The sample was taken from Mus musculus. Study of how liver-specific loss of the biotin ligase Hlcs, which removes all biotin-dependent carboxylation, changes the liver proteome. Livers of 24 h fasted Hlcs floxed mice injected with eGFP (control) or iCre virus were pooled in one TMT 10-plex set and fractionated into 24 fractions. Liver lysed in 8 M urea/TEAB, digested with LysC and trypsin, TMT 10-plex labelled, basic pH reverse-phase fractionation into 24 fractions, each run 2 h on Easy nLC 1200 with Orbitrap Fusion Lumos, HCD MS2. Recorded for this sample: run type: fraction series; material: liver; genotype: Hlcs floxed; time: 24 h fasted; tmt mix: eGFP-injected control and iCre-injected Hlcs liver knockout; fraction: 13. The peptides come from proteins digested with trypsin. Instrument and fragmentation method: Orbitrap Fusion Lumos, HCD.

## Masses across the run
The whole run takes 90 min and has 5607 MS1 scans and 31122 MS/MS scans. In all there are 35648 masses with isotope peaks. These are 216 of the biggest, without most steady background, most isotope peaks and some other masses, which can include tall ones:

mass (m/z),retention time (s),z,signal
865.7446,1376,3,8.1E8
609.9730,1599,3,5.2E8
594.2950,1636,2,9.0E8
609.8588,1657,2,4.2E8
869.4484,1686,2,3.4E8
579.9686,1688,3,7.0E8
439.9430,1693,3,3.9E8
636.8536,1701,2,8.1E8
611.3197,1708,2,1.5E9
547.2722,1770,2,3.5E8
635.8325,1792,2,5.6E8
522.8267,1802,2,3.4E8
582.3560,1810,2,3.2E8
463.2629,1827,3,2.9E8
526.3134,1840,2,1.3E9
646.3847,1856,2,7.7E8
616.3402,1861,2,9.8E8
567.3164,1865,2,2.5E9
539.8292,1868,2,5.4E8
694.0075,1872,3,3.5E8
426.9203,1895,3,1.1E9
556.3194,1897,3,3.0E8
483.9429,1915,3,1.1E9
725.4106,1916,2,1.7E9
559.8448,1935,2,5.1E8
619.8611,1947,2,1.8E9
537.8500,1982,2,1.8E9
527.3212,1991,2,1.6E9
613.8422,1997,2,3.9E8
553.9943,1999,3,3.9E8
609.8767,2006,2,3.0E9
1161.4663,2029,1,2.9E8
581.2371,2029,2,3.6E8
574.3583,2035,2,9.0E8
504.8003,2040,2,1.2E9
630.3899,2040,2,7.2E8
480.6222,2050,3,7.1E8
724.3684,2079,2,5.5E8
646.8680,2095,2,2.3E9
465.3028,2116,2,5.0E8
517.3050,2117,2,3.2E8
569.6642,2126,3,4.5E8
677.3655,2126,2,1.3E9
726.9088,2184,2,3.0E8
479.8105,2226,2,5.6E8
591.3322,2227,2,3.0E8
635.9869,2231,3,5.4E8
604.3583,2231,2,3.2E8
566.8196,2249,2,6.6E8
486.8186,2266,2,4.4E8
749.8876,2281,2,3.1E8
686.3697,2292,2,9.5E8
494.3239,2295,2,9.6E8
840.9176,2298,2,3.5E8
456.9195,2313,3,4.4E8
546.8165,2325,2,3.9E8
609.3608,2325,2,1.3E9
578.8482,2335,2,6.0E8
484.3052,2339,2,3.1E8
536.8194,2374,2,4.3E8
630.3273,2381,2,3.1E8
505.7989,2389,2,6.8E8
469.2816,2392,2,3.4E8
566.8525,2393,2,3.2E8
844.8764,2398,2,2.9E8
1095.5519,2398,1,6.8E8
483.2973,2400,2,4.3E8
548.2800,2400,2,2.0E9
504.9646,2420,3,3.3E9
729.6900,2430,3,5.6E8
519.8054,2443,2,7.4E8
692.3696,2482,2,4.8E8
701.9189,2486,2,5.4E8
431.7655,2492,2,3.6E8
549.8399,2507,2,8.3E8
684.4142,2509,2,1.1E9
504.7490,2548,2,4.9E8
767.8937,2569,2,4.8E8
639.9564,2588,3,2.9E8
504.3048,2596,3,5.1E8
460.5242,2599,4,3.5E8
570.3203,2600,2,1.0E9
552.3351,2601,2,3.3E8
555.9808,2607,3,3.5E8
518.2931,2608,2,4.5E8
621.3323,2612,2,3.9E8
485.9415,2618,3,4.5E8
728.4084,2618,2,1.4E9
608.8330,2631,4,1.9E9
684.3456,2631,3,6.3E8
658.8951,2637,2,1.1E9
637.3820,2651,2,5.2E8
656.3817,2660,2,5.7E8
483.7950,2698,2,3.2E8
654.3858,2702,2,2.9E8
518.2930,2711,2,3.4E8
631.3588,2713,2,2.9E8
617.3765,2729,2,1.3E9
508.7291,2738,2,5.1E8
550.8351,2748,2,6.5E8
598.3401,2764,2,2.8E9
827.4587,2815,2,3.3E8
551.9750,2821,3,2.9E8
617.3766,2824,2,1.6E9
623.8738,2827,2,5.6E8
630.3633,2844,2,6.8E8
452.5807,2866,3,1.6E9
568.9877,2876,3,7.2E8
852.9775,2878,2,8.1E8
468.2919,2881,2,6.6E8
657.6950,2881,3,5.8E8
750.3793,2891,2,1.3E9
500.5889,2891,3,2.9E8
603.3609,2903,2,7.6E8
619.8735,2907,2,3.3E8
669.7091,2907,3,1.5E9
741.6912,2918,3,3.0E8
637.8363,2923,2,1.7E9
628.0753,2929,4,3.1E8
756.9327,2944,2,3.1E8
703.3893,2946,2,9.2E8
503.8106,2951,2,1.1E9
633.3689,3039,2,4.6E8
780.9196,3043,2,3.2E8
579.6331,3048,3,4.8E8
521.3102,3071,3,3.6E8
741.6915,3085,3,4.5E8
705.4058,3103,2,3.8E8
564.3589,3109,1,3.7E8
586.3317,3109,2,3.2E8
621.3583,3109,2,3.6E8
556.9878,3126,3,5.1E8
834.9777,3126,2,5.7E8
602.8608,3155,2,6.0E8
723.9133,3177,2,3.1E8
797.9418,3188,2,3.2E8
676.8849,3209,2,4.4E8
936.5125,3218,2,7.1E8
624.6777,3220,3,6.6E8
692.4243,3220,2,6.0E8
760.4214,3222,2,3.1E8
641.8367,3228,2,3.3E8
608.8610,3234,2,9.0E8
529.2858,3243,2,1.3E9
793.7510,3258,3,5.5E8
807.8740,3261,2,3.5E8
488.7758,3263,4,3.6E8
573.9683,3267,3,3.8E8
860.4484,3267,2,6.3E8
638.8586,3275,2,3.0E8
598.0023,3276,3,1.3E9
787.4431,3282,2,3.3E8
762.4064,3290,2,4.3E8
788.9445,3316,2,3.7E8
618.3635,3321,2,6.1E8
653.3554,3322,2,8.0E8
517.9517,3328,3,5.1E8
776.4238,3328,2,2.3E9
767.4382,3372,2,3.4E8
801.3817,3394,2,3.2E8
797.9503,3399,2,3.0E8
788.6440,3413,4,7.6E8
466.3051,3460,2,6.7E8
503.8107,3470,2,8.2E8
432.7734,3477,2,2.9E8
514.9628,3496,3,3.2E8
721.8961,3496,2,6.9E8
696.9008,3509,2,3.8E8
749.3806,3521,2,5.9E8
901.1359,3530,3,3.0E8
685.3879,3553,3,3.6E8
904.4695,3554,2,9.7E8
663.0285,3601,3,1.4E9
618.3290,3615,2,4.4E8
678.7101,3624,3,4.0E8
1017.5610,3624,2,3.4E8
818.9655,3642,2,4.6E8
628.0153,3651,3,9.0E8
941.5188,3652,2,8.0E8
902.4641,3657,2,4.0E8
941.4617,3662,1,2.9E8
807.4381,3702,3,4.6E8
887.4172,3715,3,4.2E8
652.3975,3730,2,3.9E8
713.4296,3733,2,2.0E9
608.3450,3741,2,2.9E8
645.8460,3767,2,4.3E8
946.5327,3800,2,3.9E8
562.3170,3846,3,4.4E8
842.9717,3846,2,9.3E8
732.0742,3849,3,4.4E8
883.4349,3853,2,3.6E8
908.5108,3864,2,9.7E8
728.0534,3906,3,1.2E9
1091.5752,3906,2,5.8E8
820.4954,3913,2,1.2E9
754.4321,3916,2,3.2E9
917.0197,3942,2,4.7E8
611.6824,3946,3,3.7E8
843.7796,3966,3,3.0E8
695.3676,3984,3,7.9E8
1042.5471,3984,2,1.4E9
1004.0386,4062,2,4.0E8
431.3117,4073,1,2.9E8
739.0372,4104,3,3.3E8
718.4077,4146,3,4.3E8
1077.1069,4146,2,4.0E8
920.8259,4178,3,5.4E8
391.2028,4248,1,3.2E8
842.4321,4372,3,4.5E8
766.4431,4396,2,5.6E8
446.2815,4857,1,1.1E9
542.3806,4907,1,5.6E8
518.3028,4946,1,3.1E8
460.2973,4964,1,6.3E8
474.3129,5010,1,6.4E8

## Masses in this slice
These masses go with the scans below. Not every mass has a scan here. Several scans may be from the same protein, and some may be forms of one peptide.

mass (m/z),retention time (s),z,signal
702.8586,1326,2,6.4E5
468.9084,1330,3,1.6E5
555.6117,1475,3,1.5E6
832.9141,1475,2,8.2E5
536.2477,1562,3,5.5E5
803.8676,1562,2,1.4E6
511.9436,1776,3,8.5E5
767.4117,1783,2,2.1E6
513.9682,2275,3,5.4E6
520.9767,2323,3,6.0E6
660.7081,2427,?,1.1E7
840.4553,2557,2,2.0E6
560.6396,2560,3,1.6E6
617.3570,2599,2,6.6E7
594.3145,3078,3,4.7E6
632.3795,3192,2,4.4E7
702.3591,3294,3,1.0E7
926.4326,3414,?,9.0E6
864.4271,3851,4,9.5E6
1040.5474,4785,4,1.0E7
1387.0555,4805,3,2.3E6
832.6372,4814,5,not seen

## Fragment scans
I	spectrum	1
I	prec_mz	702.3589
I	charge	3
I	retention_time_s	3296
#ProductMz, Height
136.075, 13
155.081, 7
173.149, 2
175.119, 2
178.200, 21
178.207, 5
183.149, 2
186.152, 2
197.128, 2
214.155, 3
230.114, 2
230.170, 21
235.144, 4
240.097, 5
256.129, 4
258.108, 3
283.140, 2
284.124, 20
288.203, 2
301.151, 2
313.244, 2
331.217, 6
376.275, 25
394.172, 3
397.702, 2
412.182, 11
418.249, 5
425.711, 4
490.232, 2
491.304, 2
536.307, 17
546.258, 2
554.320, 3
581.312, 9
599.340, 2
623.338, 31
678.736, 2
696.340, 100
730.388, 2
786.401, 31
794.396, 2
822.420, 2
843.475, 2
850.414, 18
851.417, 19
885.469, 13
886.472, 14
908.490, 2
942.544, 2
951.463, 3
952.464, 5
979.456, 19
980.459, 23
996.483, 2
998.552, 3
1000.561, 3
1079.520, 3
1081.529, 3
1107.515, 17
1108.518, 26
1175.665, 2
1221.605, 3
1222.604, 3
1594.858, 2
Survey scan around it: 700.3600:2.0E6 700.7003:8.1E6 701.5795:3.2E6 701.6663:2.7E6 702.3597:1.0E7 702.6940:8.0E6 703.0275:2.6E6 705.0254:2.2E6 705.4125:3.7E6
Peaks accounted for:
ion	m/z
b4	696.340
y4	786.401
y3	623.338
y1	376.275
b7 isotope	980.459
cleaved tag	230.170
int. PGE	284.124
b6 isotope	851.417
b7	979.456
b6	850.414
y2	536.307
b8	1107.515
y5 isotope	886.472
y5	885.469
immonium Y	136.075
int. PGEQ	412.182
b3	581.312
int. PG	155.081
b1	331.217
b2	418.249
int. EQ-H2O	240.097
a8	1079.520
a7	951.463
y6	998.552
int. EQ	258.108
a6	822.420
int. EQ-CO	230.114
Putative IDs:
* (tmt)-TSYDPGEQIVYSC(cam)K(tmt)	0.99

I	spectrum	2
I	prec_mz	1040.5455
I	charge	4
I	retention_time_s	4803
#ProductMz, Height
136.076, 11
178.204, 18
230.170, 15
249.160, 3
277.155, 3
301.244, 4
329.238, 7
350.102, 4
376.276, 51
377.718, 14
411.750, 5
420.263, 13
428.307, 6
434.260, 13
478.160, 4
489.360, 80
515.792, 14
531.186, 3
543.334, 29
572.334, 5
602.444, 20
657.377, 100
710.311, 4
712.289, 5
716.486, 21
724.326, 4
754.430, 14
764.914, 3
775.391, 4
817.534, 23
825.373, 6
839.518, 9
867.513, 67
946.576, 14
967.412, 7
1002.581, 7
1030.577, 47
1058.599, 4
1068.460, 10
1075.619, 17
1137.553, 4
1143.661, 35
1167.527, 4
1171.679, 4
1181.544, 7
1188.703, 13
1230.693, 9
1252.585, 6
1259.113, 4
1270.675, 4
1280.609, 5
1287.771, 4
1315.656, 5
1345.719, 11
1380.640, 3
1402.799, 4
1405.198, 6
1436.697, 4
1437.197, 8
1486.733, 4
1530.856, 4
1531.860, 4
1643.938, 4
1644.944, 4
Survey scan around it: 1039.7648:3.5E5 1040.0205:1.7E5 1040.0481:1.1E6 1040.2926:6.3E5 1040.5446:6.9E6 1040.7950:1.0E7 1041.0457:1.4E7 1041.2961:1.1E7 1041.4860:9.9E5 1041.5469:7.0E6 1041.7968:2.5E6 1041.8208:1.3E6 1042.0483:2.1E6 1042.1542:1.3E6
Peaks accounted for:
ion	m/z
b4	657.377
y2	489.360
b6	867.513
y1	376.276
b7	1030.577
b8	1143.661
b3	543.334
y5	817.534
y4	716.486
y3	602.444
y7	1075.619
cleaved tag	230.170
b5	754.430
y6	946.576
y8	1188.703
immonium Y	136.076
b10	1345.719
a6	839.518
b9	1230.693
b25 2+ isotope	1437.197
b1	329.238
a7	1002.581
b2	428.307
y10	1402.799
y12 isotope	1644.944
y9	1287.771
y7-NH3	1058.599
y11 isotope	1531.860
int. SDM(ox)	350.102
y11	1530.856
y12	1643.938
b25 2+	1436.697
y8-NH3	1171.679
a1	301.244
int. IY-CO	249.160
int. IY	277.155
Putative IDs:
* (tmt)-VVDNPIYLSDM(ox)GAALTGAESHELQDVLEETNILK(tmt)	0.99

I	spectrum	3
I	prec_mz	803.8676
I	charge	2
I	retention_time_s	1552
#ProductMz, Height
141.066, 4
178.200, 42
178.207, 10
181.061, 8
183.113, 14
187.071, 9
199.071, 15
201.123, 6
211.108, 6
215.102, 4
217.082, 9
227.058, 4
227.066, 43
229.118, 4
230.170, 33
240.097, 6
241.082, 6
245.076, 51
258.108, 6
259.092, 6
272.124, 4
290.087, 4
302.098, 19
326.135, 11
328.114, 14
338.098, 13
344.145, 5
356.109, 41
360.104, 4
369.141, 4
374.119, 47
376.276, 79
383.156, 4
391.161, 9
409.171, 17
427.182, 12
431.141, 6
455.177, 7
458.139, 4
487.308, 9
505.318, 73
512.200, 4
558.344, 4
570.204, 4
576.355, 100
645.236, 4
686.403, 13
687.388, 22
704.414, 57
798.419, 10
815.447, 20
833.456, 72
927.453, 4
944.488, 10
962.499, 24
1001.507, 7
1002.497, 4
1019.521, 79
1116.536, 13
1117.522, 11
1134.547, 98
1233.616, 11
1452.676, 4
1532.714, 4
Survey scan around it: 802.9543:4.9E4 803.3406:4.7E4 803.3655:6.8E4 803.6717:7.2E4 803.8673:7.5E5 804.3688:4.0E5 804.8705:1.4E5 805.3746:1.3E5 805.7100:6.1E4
Peaks accounted for:
ion	m/z
y3	576.355
y8	1134.547
y1	376.276
y7	1019.521
y2	505.318
y5	833.456
y4	704.414
b2	245.076
b3	374.119
b2-H2O	227.066
b3-H2O	356.109
cleaved tag	230.170
y6	962.499
y4-NH3	687.388
y5-H2O	815.447
int. DGE	302.098
y8-H2O	1116.536
y4-H2O	686.403
int. DEV-H2O	326.135
y9	1233.616
y8-NH3	1117.522
y6-H2O	944.488
a2	217.082
int. GE	187.071
y2-H2O	487.308
b4-H2O	455.177
y7-H2O	1001.507
int. EQ	258.108
int. EE-H2O	241.082
int. EQ-H2O	240.097
int. DGEE	431.141
int. EV-H2O	211.108
int. EV-CO	201.123
int. EE	259.092
int. DEV	344.145
b5-H2O	570.204
int. EV	229.118
int. VDG	272.124
y3-H2O	558.344
int. VD	215.102
b6	645.236
y7-NH3	1002.497
Putative IDs:
* EDEVDGEEQAEK(tmt)	0.99

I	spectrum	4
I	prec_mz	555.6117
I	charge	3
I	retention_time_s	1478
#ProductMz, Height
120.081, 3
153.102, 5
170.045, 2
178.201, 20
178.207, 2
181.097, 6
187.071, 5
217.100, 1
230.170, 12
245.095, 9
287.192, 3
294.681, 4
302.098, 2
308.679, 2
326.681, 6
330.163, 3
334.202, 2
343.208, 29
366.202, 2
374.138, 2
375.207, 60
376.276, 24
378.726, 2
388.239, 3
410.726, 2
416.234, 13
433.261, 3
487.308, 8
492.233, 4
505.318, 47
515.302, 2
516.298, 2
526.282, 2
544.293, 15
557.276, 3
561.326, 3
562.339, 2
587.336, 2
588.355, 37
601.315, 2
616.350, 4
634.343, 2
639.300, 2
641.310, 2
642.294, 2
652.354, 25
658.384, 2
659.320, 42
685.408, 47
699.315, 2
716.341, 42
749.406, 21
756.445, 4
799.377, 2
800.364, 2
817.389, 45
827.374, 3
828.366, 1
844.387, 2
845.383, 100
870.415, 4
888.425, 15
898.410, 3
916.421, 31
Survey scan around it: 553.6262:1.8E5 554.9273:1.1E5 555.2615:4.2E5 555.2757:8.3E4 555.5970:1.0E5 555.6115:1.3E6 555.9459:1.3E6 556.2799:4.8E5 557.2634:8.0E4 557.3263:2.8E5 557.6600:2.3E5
Peaks accounted for:
ion	m/z
b6	845.383
y4 2+	375.207
y2	505.318
y4-CH4SO	685.408
a6	817.389
b5	716.341
b4	659.320
y3-CH4SO	588.355
b7	916.421
y4-CH4SO 2+	343.208
y3	652.354
y1	376.276
y4	749.406
b3	544.293
a7	888.425
b2	416.234
cleaved tag	230.170
int. PM(ox)	245.095
y2-H2O	487.308
y3 2+	326.681
int. GE	187.071
y3-CH4SO 2+	294.681
y5-CH4SO	756.445
b6-H2O	827.374
a2	388.239
b1	287.192
b7-H2O	898.410
b4-NH3	642.294
a3	516.298
y3-H2O	634.343
int. PM(ox)E	374.138
int. DGE	302.098
y4-H2O 2+	366.202
b5-NH3	699.315
y5-CH4SO 2+	378.726
b3-H2O	526.282
b4-H2O	641.310
y5 2+	410.726
int. PM(ox)-CO	217.100
Putative IDs:
* (tmt)-GEQDGEAPM(ox)EK(tmt)	0.99

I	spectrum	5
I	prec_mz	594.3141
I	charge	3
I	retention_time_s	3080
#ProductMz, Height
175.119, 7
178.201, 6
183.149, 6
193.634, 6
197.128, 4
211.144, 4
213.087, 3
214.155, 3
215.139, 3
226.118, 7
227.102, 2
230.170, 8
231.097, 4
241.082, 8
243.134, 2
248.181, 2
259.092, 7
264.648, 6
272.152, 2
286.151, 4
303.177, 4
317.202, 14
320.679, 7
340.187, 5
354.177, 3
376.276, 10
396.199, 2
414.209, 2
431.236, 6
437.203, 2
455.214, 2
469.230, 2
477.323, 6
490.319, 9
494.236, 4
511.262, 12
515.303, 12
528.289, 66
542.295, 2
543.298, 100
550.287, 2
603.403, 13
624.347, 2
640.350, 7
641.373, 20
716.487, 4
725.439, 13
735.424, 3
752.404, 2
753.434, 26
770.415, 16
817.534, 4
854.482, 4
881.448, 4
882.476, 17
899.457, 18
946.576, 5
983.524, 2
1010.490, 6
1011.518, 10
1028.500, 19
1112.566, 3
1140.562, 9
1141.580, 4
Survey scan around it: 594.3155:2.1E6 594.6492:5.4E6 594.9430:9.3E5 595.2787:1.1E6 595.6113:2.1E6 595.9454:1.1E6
Peaks accounted for:
ion	m/z
b3	543.298
y4	528.289
b5	753.434
y5	641.373
y8	1028.500
y7	899.457
b6	882.476
y6	770.415
b1	317.202
a5	725.439
a3	515.303
y4-NH3	511.262
b7	1011.518
b8	1140.562
cleaved tag	230.170
int. EE-H2O	241.082
int. PQ	226.118
int. EE	259.092
b4	640.350
y1	175.119
y4 2+	264.648
int. PL-CO	183.149
y8-H2O	1010.490
y3	431.236
int. EPL	340.187
y9	1141.580
y2	303.177
y2-NH3	286.151
y7-H2O	881.448
a6	854.482
int. EE-CO	231.097
int. PL	211.144
int. PQQ	354.177
a8	1112.566
b5-H2O	735.424
int. LE-CO	215.139
y6-H2O	752.404
int. LE	243.134
a7	983.524
int. PE	227.102
y5-NH3	624.347
y3-NH3	414.209
int. EPLE	469.230
Putative IDs:
* (tmt)-SPEPLEEELPQQR	0.99

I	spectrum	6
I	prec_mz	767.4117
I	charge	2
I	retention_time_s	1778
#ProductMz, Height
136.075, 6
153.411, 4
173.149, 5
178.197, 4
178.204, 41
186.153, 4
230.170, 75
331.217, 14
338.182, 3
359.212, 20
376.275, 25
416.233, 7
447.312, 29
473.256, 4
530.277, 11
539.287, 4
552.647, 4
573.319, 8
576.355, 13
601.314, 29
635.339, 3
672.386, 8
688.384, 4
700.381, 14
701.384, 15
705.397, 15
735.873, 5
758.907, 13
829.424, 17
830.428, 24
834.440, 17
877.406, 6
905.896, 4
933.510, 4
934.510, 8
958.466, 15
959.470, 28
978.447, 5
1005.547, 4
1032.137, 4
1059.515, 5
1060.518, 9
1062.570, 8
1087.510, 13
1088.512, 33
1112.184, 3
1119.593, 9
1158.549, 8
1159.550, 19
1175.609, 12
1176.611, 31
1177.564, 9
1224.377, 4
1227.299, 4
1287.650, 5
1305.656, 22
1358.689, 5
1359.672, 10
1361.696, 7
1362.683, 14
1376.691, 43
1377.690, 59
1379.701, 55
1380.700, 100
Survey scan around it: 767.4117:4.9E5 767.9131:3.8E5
Peaks accounted for:
ion	m/z
cleaved tag	230.170
y2	447.312
b5	601.314
y1	376.275
b1	359.212
y5	834.440
b7	829.424
y4	705.397
b8	958.466
b6	700.381
a1	331.217
b9	1087.510
y3	576.355
y10	1175.609
b4	530.277
a5	573.319
a6	672.386
b10	1158.549
b2	416.233
a9	1059.515
y6	933.510
b3	473.256
Putative IDs:
* (tmt)-EGGGAVEEEAK(tmt)	0.99

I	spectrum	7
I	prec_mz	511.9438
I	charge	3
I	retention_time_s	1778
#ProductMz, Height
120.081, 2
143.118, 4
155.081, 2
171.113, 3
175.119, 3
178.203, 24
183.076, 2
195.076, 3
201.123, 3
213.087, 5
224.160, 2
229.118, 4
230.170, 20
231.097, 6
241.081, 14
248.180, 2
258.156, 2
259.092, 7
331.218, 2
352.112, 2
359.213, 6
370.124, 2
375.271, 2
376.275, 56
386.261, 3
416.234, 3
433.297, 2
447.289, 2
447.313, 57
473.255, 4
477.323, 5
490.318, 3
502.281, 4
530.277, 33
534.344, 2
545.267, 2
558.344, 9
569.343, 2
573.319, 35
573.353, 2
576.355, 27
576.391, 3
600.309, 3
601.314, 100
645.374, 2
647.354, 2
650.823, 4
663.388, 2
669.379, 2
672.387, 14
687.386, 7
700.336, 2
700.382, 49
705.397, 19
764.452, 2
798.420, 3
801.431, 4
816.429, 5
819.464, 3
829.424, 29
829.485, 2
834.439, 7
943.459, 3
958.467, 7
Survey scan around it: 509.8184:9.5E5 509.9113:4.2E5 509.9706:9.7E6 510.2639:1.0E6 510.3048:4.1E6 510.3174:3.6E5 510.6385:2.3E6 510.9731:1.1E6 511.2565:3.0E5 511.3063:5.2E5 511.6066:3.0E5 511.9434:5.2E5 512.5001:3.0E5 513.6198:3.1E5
The same neutral mass as scan 6, at another charge and at about the same time. Shared peaks include that scan's b6, b7, b8, y1, y2, y3, y4 and y5.
Peaks accounted for:
ion	m/z
b5	601.314
y2	447.313
y1	376.275
b6	700.382
a5	573.319
b4	530.277
b7	829.424
y3	576.355
cleaved tag	230.170
y4	705.397
a6	672.387
int. EE-H2O	241.081
y3-H2O	558.344
int. EE	259.092
y4-H2O	687.386
y5	834.439
b8	958.467
int. EE-CO	231.097
b1	359.213
y5-H2O	816.429
int. VE	229.118
a7	801.431
int. AV-CO	143.118
a4	502.281
b3	473.255
int. VE-CO	201.123
b2	416.234
int. AV	171.113
a1	331.218
y2 2+	224.160
Putative IDs:
* (tmt)-EGGGAVEEEAK(tmt)	0.99

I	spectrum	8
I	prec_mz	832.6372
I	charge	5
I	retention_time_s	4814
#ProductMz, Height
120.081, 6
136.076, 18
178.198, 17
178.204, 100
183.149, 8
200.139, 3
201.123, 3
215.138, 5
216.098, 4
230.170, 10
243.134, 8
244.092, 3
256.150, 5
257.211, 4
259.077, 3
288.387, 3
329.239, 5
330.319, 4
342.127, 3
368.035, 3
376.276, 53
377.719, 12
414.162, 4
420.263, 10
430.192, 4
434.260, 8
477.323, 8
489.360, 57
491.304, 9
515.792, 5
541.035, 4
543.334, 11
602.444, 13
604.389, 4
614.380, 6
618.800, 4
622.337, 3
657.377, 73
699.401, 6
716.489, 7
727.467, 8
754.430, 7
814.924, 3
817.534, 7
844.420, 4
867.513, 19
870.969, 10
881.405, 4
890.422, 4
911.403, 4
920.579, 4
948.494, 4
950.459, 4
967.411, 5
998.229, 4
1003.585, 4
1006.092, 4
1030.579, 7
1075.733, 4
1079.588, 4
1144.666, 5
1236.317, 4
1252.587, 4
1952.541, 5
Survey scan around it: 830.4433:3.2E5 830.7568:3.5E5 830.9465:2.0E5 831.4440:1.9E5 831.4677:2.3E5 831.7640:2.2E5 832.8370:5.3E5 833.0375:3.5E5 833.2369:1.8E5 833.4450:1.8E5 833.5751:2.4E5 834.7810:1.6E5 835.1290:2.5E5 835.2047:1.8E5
The same neutral mass as scan 2, at another charge and at about the same time. The peaks in common include scan 2's b5, b6, b7, y1, y2, y3, y4 and y5.
Peaks accounted for:
ion	m/z
b4	657.377
y2	489.360
y1	376.276
b6	867.513
immonium Y	136.076
y3	602.444
b3	543.334
cleaved tag	230.170
int. EL	243.134
y4	716.489
y5	817.534
b7	1030.579
b5	754.430
int. LT	215.138
b1	329.239
int. TN	216.098
int. QD	244.092
int. LS	201.123
Putative IDs:
* (tmt)-VVDNPIYLSDM(ox)GAALTGAESHELQDVLEETNILK(tmt)	0.90

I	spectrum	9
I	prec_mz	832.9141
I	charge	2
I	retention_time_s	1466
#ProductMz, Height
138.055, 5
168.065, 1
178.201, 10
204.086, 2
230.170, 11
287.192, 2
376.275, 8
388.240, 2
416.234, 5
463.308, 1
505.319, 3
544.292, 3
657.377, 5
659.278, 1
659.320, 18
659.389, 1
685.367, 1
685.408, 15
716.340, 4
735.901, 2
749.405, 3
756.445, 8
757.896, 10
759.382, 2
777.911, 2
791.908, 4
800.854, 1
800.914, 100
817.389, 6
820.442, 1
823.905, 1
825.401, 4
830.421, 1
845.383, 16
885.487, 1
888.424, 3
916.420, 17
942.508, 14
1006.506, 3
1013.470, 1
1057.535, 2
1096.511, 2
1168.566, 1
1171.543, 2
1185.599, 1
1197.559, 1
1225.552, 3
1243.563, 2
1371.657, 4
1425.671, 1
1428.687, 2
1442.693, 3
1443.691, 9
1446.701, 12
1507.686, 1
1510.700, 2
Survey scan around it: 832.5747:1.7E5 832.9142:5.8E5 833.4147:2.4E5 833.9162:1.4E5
The same neutral mass as scan 4, at another charge and at about the same time. Shared peaks include that scan's b3, b4, b5, b6, b7, y1, y2 and y4.
Peaks accounted for:
ion	m/z
precursor-CH4SO 2+	800.914
b4	659.320
b7	916.420
b6	845.383
y4-CH4SO	685.408
y7-CH4SO	942.508
cleaved tag	230.170
y1	376.275
y5-CH4SO	756.445
a6	817.389
b2	416.234
b5	716.340
b10-CH4SO	1225.552
y2	505.319
y4	749.405
y7	1006.506
b3	544.292
a7	888.424
a2	388.240
b1	287.192
b9-CH4SO	1096.511
y8-CH4SO	1057.535
y9-CH4SO	1185.599
b8	1013.470
y5	820.442
precursor-H2O 2+	823.905
y6-CH4SO	885.487
Putative IDs:
* (tmt)-GEQDGEAPM(ox)EK(tmt)	0.99

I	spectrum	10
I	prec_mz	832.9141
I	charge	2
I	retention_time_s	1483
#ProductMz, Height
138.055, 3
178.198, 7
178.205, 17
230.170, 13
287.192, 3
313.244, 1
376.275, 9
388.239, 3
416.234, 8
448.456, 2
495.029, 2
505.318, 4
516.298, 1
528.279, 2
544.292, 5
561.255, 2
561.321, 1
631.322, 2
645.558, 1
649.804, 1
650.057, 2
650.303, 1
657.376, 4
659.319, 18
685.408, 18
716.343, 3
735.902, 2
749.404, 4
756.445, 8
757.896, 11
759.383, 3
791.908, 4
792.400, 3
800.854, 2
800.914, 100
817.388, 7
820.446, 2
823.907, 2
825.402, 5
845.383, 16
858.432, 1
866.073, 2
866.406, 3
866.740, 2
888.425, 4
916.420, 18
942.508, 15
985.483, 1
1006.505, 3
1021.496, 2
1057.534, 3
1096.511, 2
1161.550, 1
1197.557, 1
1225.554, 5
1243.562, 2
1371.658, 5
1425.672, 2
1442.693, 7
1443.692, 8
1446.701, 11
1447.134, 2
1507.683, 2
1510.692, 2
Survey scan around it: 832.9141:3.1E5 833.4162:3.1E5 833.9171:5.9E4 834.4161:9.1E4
The same precursor as scan 9 and at about the same time. Recurring here: that scan's b5, b6, b7, y1, y2, y4, y5 and y7.
Peaks accounted for:
ion	m/z
precursor-CH4SO 2+	800.914
y4-CH4SO	685.408
b4	659.319
b7	916.420
b6	845.383
y7-CH4SO	942.508
cleaved tag	230.170
y1	376.275
y5-CH4SO	756.445
b2	416.234
a6	817.388
b10-CH4SO	1225.554
b3	544.292
a7	888.425
y2	505.318
y4	749.404
y8-CH4SO	1057.534
y7	1006.505
a2	388.239
b1	287.192
b5	716.343
y5	820.446
b9-CH4SO	1096.511
precursor-H2O 2+	823.907
a4	631.322
a3	516.298
Putative IDs:
* (tmt)-GEQDGEAPM(ox)EK(tmt)	0.99

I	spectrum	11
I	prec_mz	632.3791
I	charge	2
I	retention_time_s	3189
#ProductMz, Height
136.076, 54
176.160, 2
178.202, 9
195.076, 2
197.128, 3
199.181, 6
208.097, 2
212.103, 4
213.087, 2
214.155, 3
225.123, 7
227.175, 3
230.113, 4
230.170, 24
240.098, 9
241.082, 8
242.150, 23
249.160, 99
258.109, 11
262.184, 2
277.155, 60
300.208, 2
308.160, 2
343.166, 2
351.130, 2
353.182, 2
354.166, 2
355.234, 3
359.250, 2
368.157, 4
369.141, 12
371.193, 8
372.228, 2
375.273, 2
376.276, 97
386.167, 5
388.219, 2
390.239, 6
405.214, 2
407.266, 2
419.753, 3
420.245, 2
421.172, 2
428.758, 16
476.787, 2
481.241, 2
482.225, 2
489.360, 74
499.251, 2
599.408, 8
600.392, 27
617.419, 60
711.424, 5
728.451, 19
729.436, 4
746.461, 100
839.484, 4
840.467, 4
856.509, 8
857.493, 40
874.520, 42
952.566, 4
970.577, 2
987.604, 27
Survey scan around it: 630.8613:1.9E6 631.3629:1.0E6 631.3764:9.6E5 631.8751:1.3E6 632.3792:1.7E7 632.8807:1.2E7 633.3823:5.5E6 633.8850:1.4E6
Peaks accounted for:
ion	m/z
y4	746.461
a2	249.160
y1	376.276
y2	489.360
y3	617.419
b2	277.155
immonium Y	136.076
y5	874.520
y5-NH3	857.493
y6	987.604
y3-NH3	600.392
cleaved tag	230.170
int. LQ	242.150
y4-H2O	728.451
y5-H2O 2+	428.758
int. QE	258.109
int. QE-H2O	240.098
y5-H2O	856.509
int. LQE	371.193
y3-H2O	599.408
b3	390.239
int. LL-CO	199.181
int. QEQ	386.167
int. QEQ-H2O	368.157
y4-NH3	729.436
int. QE-CO	230.113
int. LL	227.175
int. LLQ	355.234
int. LQ-CO	214.155
int. LQE-H2O	353.182
int. LQEQ	499.251
y6-NH3	970.577
y1-NH3	359.250
b3-H2O	372.228
Putative IDs:
* YLLQEQLK(tmt)	0.99

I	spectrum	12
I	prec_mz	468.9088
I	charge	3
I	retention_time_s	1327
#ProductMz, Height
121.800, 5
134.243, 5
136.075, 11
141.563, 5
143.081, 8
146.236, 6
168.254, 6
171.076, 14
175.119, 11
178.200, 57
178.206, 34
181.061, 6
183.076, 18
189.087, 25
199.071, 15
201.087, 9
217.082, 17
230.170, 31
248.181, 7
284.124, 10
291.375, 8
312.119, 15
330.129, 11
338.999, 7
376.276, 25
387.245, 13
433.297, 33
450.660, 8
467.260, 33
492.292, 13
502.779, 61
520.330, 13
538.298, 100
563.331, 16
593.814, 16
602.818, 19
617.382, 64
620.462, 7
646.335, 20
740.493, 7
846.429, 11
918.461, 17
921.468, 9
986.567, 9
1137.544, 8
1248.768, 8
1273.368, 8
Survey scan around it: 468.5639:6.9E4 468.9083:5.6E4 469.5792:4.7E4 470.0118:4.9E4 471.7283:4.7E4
Peaks accounted for:
ion	m/z
y8 2+	538.298
y4	617.382
y7 2+	502.779
y6 2+	467.260
y2	433.297
cleaved tag	230.170
y1	376.276
int. SE-CO	189.087
y10 2+	646.335
y9 2+	602.818
b2-H2O	183.076
int. SE	217.082
y9-H2O 2+	593.814
b3-H2O	312.119
int. SE-H2O	199.071
y5 2+	387.245
y3	520.330
b3	330.129
b2	201.087
int. AA	143.081
Putative IDs:
* (ac)-ASEAAC(cam)RPSGK(tmt)	0.99

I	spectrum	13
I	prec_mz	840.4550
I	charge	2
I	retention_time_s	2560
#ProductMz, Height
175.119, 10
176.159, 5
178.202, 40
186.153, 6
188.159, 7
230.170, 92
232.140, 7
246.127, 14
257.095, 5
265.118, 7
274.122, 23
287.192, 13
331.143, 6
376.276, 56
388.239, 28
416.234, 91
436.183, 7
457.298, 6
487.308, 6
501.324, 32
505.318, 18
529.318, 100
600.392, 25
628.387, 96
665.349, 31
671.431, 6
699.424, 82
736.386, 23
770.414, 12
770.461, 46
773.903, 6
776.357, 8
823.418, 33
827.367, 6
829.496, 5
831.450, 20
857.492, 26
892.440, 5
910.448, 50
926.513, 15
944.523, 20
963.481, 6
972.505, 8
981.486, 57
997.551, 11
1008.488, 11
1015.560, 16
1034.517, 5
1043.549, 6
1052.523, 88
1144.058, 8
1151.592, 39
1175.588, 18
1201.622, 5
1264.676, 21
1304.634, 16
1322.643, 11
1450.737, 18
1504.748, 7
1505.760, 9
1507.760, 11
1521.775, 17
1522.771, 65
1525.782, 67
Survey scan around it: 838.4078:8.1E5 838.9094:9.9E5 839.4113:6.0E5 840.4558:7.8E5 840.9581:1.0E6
Peaks accounted for:
ion	m/z
b3	529.318
b4	628.387
cleaved tag	230.170
b2	416.234
y8	1052.523
b5	699.424
y7	981.486
y1	376.276
y6	910.448
b6	770.461
y9	1151.592
y5	823.418
a3	501.324
y3	665.349
a2	388.239
b7	857.492
a4	600.392
y4	736.386
y10	1264.676
b8	944.523
precursor-H2O 2+	831.450
b10	1175.588
y2	505.318
b9	1015.560
b11	1304.634
b8-H2O	926.513
b1	287.192
b9-H2O	997.551
a5	671.431
y2-H2O	487.308
y7-H2O	963.481
y6-H2O	892.440
y8-H2O	1034.517
a7	829.496
Putative IDs:
* (tmt)-GELVAASSAC(cam)EK(tmt)	0.99

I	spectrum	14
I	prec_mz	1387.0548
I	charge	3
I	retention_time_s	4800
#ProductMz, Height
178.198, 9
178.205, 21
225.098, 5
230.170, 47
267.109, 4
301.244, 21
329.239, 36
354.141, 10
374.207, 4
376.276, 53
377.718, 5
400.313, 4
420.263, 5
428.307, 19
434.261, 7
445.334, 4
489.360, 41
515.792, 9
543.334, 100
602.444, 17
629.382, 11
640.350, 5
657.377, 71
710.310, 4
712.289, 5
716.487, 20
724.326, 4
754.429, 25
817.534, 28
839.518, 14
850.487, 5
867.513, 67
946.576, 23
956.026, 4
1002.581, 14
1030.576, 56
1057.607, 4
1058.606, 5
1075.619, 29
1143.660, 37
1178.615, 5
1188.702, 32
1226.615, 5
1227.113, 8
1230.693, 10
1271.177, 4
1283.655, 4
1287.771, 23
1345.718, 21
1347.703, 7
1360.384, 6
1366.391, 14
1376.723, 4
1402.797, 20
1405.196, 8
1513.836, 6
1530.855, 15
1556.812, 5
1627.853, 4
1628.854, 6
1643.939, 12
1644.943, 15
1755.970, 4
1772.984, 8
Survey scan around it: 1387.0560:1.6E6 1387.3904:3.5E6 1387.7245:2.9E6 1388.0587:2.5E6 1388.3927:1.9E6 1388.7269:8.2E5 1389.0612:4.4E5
The same neutral mass as scan 8, at another charge and at about the same time. The peaks in common include scan 8's b5, b6, b7, y1, y2, y3, y4 and y5.
Peaks accounted for:
ion	m/z
b3	543.334
b4	657.377
b6	867.513
b7	1030.576
y1	376.276
cleaved tag	230.170
y2	489.360
b8	1143.660
b1	329.239
y8	1188.702
y7	1075.619
y5	817.534
b5	754.429
y9	1287.771
y6	946.576
a1	301.244
b10	1345.718
y4	716.487
y10	1402.797
b2	428.307
y3	602.444
y12 isotope	1644.943
y11	1530.855
a7	1002.581
a6	839.518
y12	1643.939
a4	629.382
b9	1230.693
int. ESH	354.141
y13	1772.984
y11-NH3	1513.836
b14-CH4SO isotope	1628.854
b4-NH3	640.350
int. SH	225.098
b13-CH4SO	1556.812
y7-H2O isotope	1058.606
b6-NH3	850.487
b14-CH4SO	1627.853
y13-NH3	1755.970
int. HE	267.109
y7-H2O	1057.607
int. PIY	374.207
a2	400.313
Putative IDs:
* (tmt)-VVDNPIYLSDM(ox)GAALTGAESHELQDVLEETNILK(tmt)	0.99

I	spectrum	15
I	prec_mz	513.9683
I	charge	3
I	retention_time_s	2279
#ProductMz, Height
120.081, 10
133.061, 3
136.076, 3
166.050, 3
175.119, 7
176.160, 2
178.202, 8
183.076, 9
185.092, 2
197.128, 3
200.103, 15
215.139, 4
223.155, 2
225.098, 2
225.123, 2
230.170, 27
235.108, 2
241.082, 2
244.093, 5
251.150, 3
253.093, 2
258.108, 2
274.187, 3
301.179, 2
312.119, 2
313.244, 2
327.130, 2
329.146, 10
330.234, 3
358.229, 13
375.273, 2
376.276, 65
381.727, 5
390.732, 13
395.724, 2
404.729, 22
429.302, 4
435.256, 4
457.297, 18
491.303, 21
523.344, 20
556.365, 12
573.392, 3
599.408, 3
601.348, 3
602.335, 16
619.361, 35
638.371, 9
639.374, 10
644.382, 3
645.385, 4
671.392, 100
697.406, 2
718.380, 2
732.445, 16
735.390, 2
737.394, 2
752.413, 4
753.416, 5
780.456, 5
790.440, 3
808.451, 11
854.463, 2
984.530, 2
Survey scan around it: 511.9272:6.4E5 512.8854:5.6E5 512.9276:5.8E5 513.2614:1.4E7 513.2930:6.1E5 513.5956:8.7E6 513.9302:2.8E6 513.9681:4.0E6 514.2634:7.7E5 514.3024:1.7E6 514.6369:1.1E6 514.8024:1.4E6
Peaks accounted for:
ion	m/z
b4	671.392
y1	376.276
y3	619.361
cleaved tag	230.170
b5 2+	404.729
y2	491.303
b2	457.297
y3-NH3	602.335
y4	732.445
b1	358.229
b3	556.365
b5	808.451
a5	780.456
int. QD	244.093
a2	429.302
y5 2+	435.256
y3-H2O	601.348
b5-H2O	790.440
a1	330.234
int. HL	251.150
b5-H2O 2+	395.724
int. DH-CO	225.098
int. DH	253.093
int. HL-CO	223.155
y6	984.530
y3-H2O 2+	301.179
Putative IDs:
* (tmt)-QVVDHLQDK(tmt)	0.99

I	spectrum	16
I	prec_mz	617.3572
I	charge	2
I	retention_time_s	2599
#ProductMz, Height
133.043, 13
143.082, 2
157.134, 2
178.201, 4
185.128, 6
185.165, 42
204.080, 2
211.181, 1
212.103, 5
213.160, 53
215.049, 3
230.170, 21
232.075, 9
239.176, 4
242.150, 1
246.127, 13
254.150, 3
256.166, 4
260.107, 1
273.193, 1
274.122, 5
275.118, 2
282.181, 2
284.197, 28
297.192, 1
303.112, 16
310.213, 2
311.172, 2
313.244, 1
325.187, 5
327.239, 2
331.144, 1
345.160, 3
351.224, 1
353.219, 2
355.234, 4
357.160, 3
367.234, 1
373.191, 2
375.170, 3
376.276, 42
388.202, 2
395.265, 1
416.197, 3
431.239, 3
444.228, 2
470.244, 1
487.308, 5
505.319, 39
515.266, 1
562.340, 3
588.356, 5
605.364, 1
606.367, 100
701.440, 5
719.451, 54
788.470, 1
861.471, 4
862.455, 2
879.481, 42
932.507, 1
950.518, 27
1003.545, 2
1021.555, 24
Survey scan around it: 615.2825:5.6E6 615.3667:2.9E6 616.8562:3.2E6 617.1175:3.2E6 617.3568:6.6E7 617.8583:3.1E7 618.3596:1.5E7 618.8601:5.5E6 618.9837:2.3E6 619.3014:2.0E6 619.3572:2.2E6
Peaks accounted for:
ion	m/z
y3	606.367
y4	719.451
b2	213.160
y1	376.276
a2	185.165
y5	879.481
y2	505.319
b3	284.197
y6	950.518
y7	1021.555
cleaved tag	230.170
int. AAC(cam)	303.112
immonium C(cam)	133.043
int. C(cam)L-CO	246.127
int. AC(cam)	232.075
int. LA	185.128
y4-H2O	701.440
y2-H2O	487.308
int. C(cam)L	274.122
y3-H2O	588.356
int. LAA	256.166
b4	355.234
y5-H2O	861.471
int. C(cam)LT-H2O	357.160
int. LAAC(cam)	416.197
y5-H2O 2+	431.239
int. AC(cam)L	345.160
int. C(cam)LT	375.170
int. AA	143.082
int. AC(cam)-CO	204.080
y5-NH3	862.455
int. LA-CO	157.134
y7-H2O	1003.545
a4	327.239
y6-H2O	932.507
y4-H2O 2+	351.224
b5	515.266
Putative IDs:
* VLAAC(cam)LTEK(tmt)	0.99

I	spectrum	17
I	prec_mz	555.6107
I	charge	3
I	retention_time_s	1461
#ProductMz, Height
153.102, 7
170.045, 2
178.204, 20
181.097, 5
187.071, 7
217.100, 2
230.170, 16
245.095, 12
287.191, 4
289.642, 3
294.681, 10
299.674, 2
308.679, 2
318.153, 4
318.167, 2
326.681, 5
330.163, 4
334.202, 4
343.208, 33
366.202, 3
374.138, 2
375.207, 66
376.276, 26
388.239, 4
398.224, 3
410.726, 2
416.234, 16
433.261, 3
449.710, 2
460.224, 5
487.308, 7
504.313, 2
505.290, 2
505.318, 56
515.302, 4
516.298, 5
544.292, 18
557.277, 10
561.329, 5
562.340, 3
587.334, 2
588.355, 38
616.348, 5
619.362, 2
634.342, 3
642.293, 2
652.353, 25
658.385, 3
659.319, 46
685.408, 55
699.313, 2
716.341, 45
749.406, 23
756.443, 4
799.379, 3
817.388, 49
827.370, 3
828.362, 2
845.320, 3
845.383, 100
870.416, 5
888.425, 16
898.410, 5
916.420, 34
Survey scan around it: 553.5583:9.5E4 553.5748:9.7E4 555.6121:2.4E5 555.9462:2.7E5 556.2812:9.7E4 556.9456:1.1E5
Same precursor as scan 4 and at about the same time. Recurring here: that scan's b7, y1, y2, y3, y3 2+, y4, y4 2+ and y5 2+.
Peaks accounted for:
ion	m/z
b6	845.383
y4 2+	375.207
y2	505.318
y4-CH4SO	685.408
a6	817.388
b4	659.319
b5	716.341
y3-CH4SO	588.355
b7	916.420
y4-CH4SO 2+	343.208
y1	376.276
y3	652.353
y4	749.406
b3	544.292
a7	888.425
cleaved tag	230.170
b2	416.234
int. PM(ox)	245.095
y3-CH4SO 2+	294.681
int. GE	187.071
y2-H2O	487.308
y3 2+	326.681
a3	516.298
b7-H2O	898.410
b1	287.191
y5-CH4SO	756.443
a2	388.239
b6-H2O	827.370
y4-H2O 2+	366.202
y3-H2O	634.342
b2-H2O	398.224
b4-NH3	642.293
int. PM(ox)-CO	217.100
y5 2+	410.726
int. PM(ox)E	374.138
y3-NH3 2+	318.167
b6-NH3	828.362
b5-NH3	699.313
Putative IDs:
* (tmt)-GEQDGEAPM(ox)EK(tmt)	0.99

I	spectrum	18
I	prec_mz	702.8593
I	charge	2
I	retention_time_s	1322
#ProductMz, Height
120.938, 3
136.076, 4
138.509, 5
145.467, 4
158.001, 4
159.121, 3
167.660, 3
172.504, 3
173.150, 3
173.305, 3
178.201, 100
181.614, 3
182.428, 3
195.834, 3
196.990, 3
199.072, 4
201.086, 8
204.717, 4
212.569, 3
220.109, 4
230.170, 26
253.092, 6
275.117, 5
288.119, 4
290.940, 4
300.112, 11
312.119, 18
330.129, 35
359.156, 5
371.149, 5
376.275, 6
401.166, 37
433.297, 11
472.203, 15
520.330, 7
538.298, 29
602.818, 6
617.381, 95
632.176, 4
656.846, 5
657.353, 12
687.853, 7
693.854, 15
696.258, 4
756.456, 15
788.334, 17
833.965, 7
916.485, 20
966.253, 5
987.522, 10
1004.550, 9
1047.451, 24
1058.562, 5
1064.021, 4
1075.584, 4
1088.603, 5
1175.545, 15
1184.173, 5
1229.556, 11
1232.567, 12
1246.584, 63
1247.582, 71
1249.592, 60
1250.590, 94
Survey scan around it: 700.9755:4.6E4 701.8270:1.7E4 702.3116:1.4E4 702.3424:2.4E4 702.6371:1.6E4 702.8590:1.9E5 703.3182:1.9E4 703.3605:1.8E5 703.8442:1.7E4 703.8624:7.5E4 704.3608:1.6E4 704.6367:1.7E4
The same neutral mass as scan 12, in a different charge state and at about the same time. Recurring here: that scan's b2, b3, y1, y2, y3, y4, y8 2+ and y9 2+.
Peaks accounted for:
ion	m/z
y4	617.381
b4	401.166
b3	330.129
y8 2+	538.298
cleaved tag	230.170
y6-NH3	916.485
b3-H2O	312.119
b7	788.334
y5-NH3	756.456
precursor-H2O 2+	693.854
b5	472.203
y2	433.297
y7-NH3	987.522
y7	1004.550
b2	201.086
y3	520.330
y1	376.275
y9 2+	602.818
y8-NH3	1058.562
int. SEAA	359.156
int. SEA	288.119
y8	1075.584
Putative IDs:
* (ac)-ASEAAC(cam)RPSGK(tmt)	0.99

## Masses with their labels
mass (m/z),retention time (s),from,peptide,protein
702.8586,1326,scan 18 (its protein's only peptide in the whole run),(ac)-ASEAAC(cam)RPSGK(tmt),Il1rn (rests on one peptide)
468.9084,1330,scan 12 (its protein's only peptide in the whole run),(ac)-ASEAAC(cam)RPSGK(tmt),Il1rn (rests on one peptide)
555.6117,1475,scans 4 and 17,(tmt)-GEQDGEAPM(ox)EK(tmt),Mtus1
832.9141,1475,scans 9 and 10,(tmt)-GEQDGEAPM(ox)EK(tmt),Mtus1
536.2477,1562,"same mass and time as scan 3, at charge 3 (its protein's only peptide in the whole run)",EDEVDGEEQAEK(tmt),Cfdp1 (rests on one peptide)
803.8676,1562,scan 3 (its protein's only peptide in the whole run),EDEVDGEEQAEK(tmt),Cfdp1 (rests on one peptide)
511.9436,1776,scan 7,(tmt)-EGGGAVEEEAK(tmt),Smarcc2
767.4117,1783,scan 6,(tmt)-EGGGAVEEEAK(tmt),Smarcc2
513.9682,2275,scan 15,(tmt)-QVVDHLQDK(tmt),a variant or close relative of Rdh7
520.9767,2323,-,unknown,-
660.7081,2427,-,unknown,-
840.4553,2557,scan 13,(tmt)-GELVAASSAC(cam)EK(tmt),Mtus1
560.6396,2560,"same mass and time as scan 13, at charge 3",(tmt)-GELVAASSAC(cam)EK(tmt),Mtus1
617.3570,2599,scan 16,VLAAC(cam)LTEK(tmt),Rdh7 (or a close relative)
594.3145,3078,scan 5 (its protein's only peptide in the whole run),(tmt)-SPEPLEEELPQQR,Mrpl23 (rests on one peptide)
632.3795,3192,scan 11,YLLQEQLK(tmt),Lonp1
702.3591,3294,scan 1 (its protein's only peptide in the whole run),(tmt)-TSYDPGEQIVYSC(cam)K(tmt),Apoh (rests on one peptide)
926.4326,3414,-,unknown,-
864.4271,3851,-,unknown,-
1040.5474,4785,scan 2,(tmt)-VVDNPIYLSDM(ox)GAALTGAESHELQDVLEETNILK(tmt),Lonp1
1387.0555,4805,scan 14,(tmt)-VVDNPIYLSDM(ox)GAALTGAESHELQDVLEETNILK(tmt),Lonp1
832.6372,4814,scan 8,(tmt)-VVDNPIYLSDM(ox)GAALTGAESHELQDVLEETNILK(tmt),Lonp1

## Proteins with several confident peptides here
- Scans 2, 8, 11 and 14: 2 peptides of Lon protease homolog, mitochondrial (Lonp1, Q8CGK3). These scans cover residues 313-346 and 383-390 of its 949 residues.
- Scans 4, 9, 10, 13 and 17: 2 peptides of Microtubule-associated tumor suppressor 1 homolog (Mtus1, Q5HZI1). These scans cover residues 659-669 and 902-913 of its 1210 residues.
- Scans 15 and 16: 2 peptides of Retinol dehydrogenase 7 (Rdh7, O88451) or of its close relatives.